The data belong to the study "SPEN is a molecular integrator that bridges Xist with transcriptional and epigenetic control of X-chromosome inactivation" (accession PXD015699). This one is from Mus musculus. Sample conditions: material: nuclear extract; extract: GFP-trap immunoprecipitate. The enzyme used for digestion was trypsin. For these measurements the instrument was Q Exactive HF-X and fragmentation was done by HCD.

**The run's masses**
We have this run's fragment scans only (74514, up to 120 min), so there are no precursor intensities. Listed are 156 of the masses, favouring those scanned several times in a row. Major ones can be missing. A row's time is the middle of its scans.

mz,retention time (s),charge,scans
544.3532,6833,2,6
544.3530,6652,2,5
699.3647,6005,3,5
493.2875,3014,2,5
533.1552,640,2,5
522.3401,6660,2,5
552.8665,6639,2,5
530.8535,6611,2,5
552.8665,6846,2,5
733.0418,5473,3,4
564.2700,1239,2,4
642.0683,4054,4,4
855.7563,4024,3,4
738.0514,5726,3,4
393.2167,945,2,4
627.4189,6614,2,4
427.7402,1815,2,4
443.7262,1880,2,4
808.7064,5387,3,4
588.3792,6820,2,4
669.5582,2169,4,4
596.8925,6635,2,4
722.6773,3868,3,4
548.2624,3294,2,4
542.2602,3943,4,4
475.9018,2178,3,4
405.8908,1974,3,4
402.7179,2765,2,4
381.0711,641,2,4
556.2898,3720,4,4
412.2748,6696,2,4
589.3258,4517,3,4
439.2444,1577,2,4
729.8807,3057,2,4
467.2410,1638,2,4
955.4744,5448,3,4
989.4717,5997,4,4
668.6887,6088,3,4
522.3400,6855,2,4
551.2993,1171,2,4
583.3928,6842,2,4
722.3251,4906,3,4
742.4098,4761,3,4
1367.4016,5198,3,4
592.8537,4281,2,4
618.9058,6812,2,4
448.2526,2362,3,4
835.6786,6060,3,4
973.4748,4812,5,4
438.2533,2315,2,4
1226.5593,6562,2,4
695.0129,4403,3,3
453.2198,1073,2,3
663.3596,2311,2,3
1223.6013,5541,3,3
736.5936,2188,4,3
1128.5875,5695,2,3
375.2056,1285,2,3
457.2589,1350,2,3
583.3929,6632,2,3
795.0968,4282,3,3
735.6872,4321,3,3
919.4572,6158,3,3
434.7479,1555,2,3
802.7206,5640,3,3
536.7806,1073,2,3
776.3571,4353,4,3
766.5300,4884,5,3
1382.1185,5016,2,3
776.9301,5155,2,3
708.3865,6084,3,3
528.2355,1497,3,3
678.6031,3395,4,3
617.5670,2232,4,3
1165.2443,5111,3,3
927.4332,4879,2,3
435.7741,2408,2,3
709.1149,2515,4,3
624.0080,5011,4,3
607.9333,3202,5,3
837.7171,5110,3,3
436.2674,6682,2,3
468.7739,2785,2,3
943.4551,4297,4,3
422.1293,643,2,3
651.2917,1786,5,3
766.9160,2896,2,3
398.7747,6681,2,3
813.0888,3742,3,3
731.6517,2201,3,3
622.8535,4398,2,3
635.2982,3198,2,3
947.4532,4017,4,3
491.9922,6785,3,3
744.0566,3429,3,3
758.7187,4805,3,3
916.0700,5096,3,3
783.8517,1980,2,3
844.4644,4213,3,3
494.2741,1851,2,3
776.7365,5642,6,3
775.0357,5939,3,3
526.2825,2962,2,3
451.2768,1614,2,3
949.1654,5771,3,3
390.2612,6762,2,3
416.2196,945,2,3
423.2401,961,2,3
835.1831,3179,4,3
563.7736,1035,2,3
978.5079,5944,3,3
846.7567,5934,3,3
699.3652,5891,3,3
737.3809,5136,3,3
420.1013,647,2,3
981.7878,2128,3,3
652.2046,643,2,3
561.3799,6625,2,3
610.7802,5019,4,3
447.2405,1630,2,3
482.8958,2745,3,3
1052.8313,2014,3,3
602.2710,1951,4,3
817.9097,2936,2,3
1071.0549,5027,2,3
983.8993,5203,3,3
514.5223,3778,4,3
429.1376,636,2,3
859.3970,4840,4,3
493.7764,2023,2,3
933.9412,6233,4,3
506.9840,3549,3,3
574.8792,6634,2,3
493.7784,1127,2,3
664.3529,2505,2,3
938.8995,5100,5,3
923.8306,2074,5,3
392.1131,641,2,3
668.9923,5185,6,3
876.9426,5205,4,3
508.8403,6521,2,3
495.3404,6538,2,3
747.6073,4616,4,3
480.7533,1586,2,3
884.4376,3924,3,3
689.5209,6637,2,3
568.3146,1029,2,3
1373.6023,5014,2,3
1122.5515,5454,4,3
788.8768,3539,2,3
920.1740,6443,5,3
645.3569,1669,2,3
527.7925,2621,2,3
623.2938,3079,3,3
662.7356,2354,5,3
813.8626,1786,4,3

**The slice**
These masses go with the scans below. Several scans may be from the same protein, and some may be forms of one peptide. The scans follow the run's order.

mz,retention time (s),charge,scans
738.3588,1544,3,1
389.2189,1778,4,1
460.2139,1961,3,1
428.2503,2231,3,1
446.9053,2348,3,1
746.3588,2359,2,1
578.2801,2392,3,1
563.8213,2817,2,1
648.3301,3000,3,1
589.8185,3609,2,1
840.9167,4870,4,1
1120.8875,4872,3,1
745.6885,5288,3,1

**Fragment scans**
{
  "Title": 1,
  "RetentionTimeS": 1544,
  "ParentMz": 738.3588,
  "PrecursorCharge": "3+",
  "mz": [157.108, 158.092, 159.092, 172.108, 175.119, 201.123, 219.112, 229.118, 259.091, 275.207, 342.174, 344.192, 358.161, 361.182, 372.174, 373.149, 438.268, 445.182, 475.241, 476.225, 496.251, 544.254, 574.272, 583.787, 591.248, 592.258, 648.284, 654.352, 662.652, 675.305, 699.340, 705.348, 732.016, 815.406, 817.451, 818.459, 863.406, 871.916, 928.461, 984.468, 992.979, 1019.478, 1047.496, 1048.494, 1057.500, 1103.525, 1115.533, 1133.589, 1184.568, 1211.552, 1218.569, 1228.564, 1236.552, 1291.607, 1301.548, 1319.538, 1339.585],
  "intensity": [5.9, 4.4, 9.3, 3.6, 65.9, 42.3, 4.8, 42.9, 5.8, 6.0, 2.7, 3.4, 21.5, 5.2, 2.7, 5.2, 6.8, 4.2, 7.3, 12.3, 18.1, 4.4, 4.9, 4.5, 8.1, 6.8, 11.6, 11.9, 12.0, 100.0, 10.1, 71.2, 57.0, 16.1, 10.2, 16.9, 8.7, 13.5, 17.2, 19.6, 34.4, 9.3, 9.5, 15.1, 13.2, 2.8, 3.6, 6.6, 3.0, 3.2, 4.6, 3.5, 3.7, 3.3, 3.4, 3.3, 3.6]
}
Fragment assignments: immonium W = 159.09; a2 = 201.12; b2 = 229.12; y2 = 275.21; b3 = 358.16; internal-EEL = 372.17; y3 = 438.27; y5 = 654.35; y13-17^2 = 863.41; y13^2 = 871.92; y14^2 = 928.46; y15-17^2 = 984.47; y15^2 = 992.98; y16-18^2 = 1048.49; y16^2 = 1057.50; y9-17 = 1211.55; b10-18 = 1218.57
Call: VEELEQEKNHWHSEYKK (confidence 0.99)
Source protein: MORC family CW-type zinc finger protein 4 (Morc4, Q8BMD7)

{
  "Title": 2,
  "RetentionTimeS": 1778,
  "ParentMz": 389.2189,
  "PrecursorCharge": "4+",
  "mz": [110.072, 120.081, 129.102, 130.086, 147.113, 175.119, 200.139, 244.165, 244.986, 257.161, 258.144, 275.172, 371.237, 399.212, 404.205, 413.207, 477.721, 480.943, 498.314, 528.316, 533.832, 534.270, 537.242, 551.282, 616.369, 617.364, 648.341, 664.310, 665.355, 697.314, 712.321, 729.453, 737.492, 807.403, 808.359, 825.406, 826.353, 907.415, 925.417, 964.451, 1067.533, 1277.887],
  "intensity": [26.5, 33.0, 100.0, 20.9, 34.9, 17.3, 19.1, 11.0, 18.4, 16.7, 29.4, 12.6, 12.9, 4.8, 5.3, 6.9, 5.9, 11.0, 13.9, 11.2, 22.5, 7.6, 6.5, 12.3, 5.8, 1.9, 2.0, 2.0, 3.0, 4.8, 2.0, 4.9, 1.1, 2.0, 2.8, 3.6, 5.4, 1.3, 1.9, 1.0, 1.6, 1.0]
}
Fragment assignments: immonium H = 110.07; y1-18 = 129.10; y1-17 = 130.09; y1 = 147.11; y4^2 = 244.17; y2-18 = 257.16; y2-17 = 258.14; y2 = 275.17; b7-18^2 = 404.21; b7^2 = 413.21; b9^2 = 534.27; y5 = 616.37; y6 = 729.45; b7-18 = 807.40; b7 = 825.41; b9 = 1067.53
Call: LKETESHLEVLQK (confidence 0.90)
Source protein: MORC family CW-type zinc finger protein 4 (Morc4, Q8BMD7)

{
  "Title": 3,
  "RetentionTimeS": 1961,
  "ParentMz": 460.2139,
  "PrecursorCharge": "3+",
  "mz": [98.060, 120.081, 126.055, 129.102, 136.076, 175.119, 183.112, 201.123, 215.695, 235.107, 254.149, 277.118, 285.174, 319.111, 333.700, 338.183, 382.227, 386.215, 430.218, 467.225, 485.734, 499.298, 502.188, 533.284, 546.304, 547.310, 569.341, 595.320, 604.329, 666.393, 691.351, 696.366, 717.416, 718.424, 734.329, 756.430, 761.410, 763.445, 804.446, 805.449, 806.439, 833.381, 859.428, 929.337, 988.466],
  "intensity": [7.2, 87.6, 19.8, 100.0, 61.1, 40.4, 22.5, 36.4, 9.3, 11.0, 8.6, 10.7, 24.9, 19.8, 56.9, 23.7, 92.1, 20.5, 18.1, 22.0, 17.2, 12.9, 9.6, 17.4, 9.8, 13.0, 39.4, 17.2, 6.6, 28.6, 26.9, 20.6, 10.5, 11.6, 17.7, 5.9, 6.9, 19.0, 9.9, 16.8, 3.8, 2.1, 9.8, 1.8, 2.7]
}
Fragment assignments: immonium F = 120.08; immonium Y = 136.08; y1 = 175.12; y2 = 338.18; y6^2 = 430.22; y3 = 467.23; y7-18^2 = 485.73; b4-18 = 502.19; y4 = 595.32; y5 = 696.37; y6 = 859.43; y7 = 988.47
Call: QDFEYTKEYR (confidence 0.99)
Source protein: MORC family CW-type zinc finger protein 4 (Morc4, Q8BMD7)

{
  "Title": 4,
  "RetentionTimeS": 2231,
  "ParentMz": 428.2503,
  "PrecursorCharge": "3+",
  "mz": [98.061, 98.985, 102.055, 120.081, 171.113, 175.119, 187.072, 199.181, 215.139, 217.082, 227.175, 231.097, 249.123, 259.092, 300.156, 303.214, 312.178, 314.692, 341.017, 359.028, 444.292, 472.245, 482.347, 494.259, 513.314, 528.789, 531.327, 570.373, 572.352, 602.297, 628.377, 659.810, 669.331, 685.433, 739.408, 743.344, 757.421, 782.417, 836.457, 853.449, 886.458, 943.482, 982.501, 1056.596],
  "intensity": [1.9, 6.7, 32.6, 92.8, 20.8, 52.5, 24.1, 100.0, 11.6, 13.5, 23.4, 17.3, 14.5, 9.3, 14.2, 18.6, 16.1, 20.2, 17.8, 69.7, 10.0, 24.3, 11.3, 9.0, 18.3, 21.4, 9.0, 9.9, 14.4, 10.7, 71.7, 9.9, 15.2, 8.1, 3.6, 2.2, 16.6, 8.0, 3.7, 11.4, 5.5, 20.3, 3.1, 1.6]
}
Fragment assignments: immonium E = 102.06; internal-LG = 171.11; y1 = 175.12; internal-GE = 187.07; a2 = 199.18; b2 = 227.18; internal-EE-28 = 231.10; internal-EE = 259.09; internal-LGE = 300.16; y2 = 303.21; y5^2 = 314.69; y8^2 = 472.25; y4-18 = 513.31; y9^2 = 528.79; y4 = 531.33; y5 = 628.38; y6-18 = 739.41; y6 = 757.42; y7 = 886.46; y8 = 943.48
Call: LILGEEPVEKR (confidence 0.99)
Source protein: MORC family CW-type zinc finger protein 4 (Morc4, Q8BMD7)

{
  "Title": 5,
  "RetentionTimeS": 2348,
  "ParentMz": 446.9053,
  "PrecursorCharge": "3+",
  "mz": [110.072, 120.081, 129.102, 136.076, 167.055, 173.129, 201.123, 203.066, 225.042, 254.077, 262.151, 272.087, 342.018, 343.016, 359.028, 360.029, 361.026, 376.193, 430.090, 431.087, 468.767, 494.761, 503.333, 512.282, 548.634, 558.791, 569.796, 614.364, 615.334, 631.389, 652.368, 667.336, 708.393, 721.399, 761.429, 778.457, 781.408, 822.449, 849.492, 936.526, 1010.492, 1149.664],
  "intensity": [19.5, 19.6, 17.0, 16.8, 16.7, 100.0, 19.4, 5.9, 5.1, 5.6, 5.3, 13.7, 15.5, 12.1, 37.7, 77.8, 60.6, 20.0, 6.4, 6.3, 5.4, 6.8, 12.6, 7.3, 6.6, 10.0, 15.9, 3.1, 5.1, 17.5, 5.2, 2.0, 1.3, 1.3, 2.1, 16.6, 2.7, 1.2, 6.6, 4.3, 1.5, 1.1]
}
Fragment assignments: immonium F = 120.08; y1-18 = 129.10; a2 = 173.13; b2 = 201.12; y8^2 = 468.77; y4 = 503.33; y9^2 = 512.28; y10^2 = 569.80; y5-17 = 614.36; y5 = 631.39; y6-17 = 761.43; y6 = 778.46; y7 = 849.49; y8 = 936.53
Call: SLDSSAFQISRK (confidence 0.99)
Source protein: MORC family CW-type zinc finger protein 4 (Morc4, Q8BMD7)

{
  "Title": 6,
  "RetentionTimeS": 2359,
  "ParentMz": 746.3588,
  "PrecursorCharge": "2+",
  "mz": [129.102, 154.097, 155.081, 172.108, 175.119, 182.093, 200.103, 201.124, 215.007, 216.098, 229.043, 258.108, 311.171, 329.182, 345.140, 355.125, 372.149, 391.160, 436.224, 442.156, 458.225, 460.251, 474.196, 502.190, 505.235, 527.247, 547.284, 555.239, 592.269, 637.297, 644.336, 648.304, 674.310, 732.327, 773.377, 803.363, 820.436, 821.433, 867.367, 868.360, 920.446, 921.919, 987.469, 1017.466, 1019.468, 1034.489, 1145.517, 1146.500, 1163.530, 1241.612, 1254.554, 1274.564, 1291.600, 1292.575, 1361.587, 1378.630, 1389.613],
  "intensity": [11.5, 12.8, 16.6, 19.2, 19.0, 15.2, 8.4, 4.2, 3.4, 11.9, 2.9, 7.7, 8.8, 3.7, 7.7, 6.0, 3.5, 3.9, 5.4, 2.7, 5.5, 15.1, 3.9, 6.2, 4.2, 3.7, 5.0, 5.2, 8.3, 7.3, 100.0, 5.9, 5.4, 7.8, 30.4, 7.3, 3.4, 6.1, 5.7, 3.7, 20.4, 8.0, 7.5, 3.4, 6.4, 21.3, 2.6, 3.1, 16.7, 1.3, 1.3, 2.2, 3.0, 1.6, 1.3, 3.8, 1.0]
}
Fragment assignments: y1 = 175.12; b2 = 201.12; internal-SQ = 216.10; internal-QE = 258.11; b3-18 = 311.17; b3 = 329.18; internal-SQE = 345.14; internal-QEN = 372.15; internal-ENF = 391.16; b4 = 458.23; y4 = 460.25; y5 = 547.28; b5-17 = 555.24; y11-18^2 = 637.30; y6 = 644.34; y7 = 773.38; y8 = 920.45; y9-17 = 1017.47; y9 = 1034.49; y10-18 = 1145.52; y10-17 = 1146.50; y10 = 1163.53; y11-17 = 1274.56; y11 = 1291.60; y12-17 = 1361.59; y12 = 1378.63
Call: ISQENFEPSPTSR (confidence 0.99)
Source protein: a variant or close relative of MORC family CW-type zinc finger protein 4 (Morc4, Q8BMD7)

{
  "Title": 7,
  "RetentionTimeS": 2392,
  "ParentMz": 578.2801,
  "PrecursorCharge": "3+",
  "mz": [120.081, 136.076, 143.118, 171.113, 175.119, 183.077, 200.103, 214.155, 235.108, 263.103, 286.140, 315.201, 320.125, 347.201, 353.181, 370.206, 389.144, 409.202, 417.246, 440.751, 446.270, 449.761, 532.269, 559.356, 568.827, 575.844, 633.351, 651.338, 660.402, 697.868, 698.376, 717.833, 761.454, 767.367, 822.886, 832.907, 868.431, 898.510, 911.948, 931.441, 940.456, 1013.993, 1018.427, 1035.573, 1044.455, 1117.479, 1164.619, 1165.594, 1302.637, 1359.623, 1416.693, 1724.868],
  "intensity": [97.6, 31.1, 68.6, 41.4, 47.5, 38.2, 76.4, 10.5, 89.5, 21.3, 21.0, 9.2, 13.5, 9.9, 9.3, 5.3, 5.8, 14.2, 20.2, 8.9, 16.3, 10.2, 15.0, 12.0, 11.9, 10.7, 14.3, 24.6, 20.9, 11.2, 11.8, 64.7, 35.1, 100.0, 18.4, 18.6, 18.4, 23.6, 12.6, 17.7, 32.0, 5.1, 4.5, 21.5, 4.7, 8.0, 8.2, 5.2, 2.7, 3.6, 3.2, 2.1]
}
Fragment assignments: immonium F = 120.08; y1 = 175.12; b2-17 = 183.08; b2 = 200.10; y3 = 417.25; y4 = 532.27; y12^2 = 717.83; y13^2 = 767.37; y14-17^2 = 822.89; y9 = 1044.46
Call: AQVSFRNPEGDDLER (confidence 0.90)
Source protein: MORC family CW-type zinc finger protein 4 (Morc4, Q8BMD7)
Likely interfering peptide: VADFGSATFDHEHHTTIVATR/4 at m/z 578.78, with b2 = 171.11; b3 = 286.14; y3 = 347.20; y4 = 446.27; y5 = 559.36; y6 = 660.40; y7 = 761.45; y8 = 898.51; y9 = 1035.57; y10 = 1164.62; y12 = 1416.69

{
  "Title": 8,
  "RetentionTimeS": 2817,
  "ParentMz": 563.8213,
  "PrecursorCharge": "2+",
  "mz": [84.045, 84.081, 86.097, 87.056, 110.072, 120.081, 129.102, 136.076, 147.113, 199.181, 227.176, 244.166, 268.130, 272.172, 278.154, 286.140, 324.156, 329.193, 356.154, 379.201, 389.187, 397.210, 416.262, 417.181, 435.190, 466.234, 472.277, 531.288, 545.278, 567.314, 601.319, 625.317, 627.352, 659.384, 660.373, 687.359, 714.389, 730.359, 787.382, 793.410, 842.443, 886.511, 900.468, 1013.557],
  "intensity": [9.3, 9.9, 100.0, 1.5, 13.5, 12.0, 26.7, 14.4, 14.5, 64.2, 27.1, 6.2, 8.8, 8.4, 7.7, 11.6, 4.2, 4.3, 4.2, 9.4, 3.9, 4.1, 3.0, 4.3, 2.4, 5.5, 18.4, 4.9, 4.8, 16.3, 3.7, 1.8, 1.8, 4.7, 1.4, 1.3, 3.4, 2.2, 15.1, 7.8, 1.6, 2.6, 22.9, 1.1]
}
Compared with scan 4, the neutral mass is about 156.10 Da lighter. Recurring here: that scan's b2. Shifted by that mass: that scan's y2 to 147.11 (y1 here), y5 to 472.28 (y4 here), y6 to 601.32 (y5 here), y7 to 730.36 (y6 here), y8 to 787.38 (y7 here).
Fragment assignments: immonium E-18 = 84.05; immonium K-17 = 84.08; immonium L/I = 86.10; y1-18 = 129.10; y1 = 147.11; a2 = 199.18; b2 = 227.18; y4 = 472.28; y5 = 601.32; y6 = 730.36; y7 = 787.38; y8 = 900.47; y9 = 1013.56
Call: LILGEEPVEK (confidence 0.99)
Source protein: MORC family CW-type zinc finger protein 4 (Morc4, Q8BMD7)

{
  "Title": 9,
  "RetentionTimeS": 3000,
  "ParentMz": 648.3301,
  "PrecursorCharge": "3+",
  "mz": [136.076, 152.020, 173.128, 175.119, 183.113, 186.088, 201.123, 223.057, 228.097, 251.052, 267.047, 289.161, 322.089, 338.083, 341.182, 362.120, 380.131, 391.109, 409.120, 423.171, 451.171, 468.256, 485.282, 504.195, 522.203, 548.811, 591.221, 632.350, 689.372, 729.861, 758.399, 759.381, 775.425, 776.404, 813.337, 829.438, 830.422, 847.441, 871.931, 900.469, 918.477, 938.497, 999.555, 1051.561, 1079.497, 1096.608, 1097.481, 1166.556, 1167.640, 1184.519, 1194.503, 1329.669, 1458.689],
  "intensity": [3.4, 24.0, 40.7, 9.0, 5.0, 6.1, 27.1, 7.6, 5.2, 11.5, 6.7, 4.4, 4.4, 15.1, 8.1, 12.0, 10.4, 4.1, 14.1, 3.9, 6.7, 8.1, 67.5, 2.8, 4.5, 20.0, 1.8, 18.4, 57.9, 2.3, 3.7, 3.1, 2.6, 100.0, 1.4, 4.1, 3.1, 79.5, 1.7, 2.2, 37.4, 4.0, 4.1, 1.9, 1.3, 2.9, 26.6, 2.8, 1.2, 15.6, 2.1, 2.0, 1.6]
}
Fragment assignments: immonium Y = 136.08; a2 = 173.13; b2-18 = 183.11; b2 = 201.12; y12^2 = 729.86; y7-17 = 758.40; b7-18 = 759.38; y7 = 775.43; y15^2 = 871.93; y8 = 938.50; y9 = 1051.56; y11 = 1329.67; y12 = 1458.69
Call: SLANVEYDIYKPTSTNK (confidence 0.90)
Source protein: MORC family CW-type zinc finger protein 4 (Morc4, Q8BMD7)

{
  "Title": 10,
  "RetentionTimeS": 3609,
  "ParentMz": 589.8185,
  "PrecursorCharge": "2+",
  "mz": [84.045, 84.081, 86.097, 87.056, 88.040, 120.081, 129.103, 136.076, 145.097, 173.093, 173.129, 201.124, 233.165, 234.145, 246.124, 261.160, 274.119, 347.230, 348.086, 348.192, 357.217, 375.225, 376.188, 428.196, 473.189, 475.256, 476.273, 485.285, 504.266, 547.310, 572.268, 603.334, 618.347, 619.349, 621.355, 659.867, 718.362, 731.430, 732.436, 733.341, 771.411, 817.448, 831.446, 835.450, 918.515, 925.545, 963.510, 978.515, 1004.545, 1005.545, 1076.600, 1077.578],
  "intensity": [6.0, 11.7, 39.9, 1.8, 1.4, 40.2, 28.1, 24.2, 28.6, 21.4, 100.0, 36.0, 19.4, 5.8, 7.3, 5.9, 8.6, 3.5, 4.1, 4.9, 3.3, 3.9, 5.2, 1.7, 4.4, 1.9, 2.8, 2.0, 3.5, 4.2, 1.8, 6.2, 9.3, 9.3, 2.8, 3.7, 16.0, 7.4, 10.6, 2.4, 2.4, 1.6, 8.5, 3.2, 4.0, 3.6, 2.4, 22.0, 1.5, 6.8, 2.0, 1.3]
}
Fragment assignments: immonium E-18 = 84.05; immonium K-17 = 84.08; immonium L/I = 86.10; immonium D = 88.04; immonium F = 120.08; y1-18 = 129.10; a2 = 173.13; b2 = 201.12; internal-FI-28 = 233.17; internal-FI = 261.16; b3 = 348.19; y3-18 = 357.22; y3 = 375.23; internal-FID = 376.19; internal-DVEE = 473.19; internal-VFID = 475.26; y4 = 504.27; y5 = 603.33; y6 = 718.36; y7 = 831.45; y8 = 978.52; y9 = 1077.58
Call: TVFIDVEEVK (confidence 0.99)
Source protein: MORC family CW-type zinc finger protein 4 (Morc4, Q8BMD7)

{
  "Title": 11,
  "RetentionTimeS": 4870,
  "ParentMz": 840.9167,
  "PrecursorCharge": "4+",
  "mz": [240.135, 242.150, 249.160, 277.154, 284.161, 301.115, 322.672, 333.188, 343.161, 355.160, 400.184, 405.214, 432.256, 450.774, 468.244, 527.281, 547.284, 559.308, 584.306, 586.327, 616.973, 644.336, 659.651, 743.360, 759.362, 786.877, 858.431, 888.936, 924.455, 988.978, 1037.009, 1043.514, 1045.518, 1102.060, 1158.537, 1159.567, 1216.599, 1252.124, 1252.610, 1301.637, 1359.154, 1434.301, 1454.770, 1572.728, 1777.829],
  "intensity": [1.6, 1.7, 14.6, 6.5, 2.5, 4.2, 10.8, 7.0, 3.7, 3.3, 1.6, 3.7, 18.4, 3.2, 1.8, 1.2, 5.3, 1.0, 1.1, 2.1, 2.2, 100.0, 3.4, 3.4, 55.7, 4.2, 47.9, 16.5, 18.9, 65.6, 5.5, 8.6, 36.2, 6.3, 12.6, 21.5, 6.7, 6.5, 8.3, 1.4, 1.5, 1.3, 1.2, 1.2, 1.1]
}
Fragment assignments: internal-LQ = 242.15; a2 = 249.16; b2 = 277.15; internal-DNA = 301.12; y6^2 = 322.67; y3 = 333.19; internal-LDN = 343.16; internal-DNAV = 400.18; b3 = 405.21; y4 = 432.26; y5 = 547.28; y6 = 644.34; b18^3 = 659.65; y7 = 759.36; y8 = 858.43; b16^2 = 888.94; b17^2 = 924.46; b18^2 = 988.98; b19-17^2 = 1037.01; y10 = 1043.51; b19^2 = 1045.52; b20^2 = 1102.06; y11 = 1158.54; b21^2 = 1159.57; b22^2 = 1216.60; b23^2 = 1252.12; b24^2 = 1301.64; b25^2 = 1359.15
Call: YLQSNSSSHTRPFSAIAELLDNAVDPDVSAR (confidence 0.99)
Source protein: MORC family CW-type zinc finger protein 4 (Morc4, Q8BMD7)

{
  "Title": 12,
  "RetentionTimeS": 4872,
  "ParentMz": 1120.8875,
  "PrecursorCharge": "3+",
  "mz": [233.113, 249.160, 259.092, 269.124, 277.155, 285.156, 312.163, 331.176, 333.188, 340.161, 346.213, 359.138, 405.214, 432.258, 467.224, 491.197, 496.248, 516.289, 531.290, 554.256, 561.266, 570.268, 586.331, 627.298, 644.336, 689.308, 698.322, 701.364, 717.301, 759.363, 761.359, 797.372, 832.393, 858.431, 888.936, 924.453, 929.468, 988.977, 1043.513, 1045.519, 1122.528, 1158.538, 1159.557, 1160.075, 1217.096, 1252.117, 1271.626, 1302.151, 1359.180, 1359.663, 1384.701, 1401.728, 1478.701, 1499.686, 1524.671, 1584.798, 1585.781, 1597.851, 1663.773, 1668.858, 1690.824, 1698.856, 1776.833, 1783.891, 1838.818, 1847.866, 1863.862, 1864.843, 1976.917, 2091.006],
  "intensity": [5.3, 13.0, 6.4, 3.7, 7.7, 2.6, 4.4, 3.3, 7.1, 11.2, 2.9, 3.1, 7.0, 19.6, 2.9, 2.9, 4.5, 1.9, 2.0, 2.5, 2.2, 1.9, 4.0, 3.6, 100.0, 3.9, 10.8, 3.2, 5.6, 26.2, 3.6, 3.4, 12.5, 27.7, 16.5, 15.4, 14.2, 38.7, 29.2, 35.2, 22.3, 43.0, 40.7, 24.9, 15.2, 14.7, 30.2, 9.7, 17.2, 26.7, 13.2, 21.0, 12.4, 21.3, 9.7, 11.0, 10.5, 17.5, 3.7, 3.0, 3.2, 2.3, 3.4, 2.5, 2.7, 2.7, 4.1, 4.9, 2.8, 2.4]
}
The same neutral mass as scan 11, at another charge and at about the same time. Shared peaks include scan 11's b25^2, y3, y4, y6, y7, y8, y10 and y11.
Fragment assignments: a2 = 249.16; b2 = 277.16; internal-NAV = 285.16; y3 = 333.19; b3 = 405.21; y4 = 432.26; y6 = 644.34; y7 = 759.36; b15^2 = 832.39; y8 = 858.43; b16^2 = 888.94; b17^2 = 924.45; y9 = 929.47; b18^2 = 988.98; y10 = 1043.51; b19^2 = 1045.52; y11 = 1158.54; b21^2 = 1159.56; b23^2 = 1252.12; y12 = 1271.63; b25^2 = 1359.18; y13 = 1384.70; y28^2 = 1478.70; y15 = 1584.80; b15 = 1663.77; b18 = 1976.92
Call: YLQSNSSSHTRPFSAIAELLDNAVDPDVSAR (confidence 0.99)
Source protein: MORC family CW-type zinc finger protein 4 (Morc4, Q8BMD7)

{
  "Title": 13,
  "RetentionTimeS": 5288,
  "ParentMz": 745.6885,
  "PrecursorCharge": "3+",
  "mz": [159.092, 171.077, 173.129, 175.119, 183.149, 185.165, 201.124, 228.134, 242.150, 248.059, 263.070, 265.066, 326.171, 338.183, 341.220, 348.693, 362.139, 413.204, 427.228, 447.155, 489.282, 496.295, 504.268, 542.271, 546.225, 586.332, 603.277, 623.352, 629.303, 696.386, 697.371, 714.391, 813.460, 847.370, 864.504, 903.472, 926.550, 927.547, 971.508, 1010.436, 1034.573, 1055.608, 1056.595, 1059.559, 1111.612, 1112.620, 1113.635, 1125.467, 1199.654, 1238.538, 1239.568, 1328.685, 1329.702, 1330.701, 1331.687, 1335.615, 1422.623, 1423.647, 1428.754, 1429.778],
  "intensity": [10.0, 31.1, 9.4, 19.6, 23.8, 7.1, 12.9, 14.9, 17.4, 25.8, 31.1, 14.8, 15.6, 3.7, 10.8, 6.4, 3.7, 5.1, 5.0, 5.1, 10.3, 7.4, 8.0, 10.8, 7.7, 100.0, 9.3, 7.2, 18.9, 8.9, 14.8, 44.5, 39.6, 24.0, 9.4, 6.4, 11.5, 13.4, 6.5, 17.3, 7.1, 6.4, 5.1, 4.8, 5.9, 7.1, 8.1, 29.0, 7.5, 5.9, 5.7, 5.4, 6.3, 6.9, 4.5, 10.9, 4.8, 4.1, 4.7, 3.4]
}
Fragment assignments: y1 = 175.12; b2 = 242.15; b3-17 = 326.17; y2 = 338.18; internal-TEM = 362.14; internal-SPID = 413.20; y4 = 542.27; b5 = 603.28; y5 = 629.30; y7 = 847.37; y8 = 1010.44; y9 = 1125.47; y10 = 1238.54; y11 = 1335.62; y12 = 1422.62
Call: IQTEMPLSPIDYSMSGFYR (confidence 0.99)
Source protein: MORC family CW-type zinc finger protein 4 (Morc4, Q8BMD7)

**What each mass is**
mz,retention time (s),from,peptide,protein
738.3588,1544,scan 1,VEELEQEKNHWHSEYKK,Morc4
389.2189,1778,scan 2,LKETESHLEVLQK,Morc4
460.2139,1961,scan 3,QDFEYTKEYR,Morc4
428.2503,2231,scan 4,LILGEEPVEKR,Morc4
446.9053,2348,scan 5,SLDSSAFQISRK,Morc4
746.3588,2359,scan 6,ISQENFEPSPTSR,a variant or close relative of Morc4
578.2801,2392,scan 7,AQVSFRNPEGDDLER,Morc4
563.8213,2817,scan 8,LILGEEPVEK,Morc4
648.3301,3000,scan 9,SLANVEYDIYKPTSTNK,Morc4
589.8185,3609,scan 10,TVFIDVEEVK,Morc4
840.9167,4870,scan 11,YLQSNSSSHTRPFSAIAELLDNAVDPDVSAR,Morc4
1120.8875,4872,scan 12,YLQSNSSSHTRPFSAIAELLDNAVDPDVSAR,Morc4
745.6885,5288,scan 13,IQTEMPLSPIDYSMSGFYR,Morc4

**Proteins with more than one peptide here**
- Scans 1, 2, 3, 4, 5, 6, 7, 8, 9, 10, 11, 12 and 13: 12 peptides of MORC family CW-type zinc finger protein 4 (Morc4, Q8BMD7) or of its close relatives.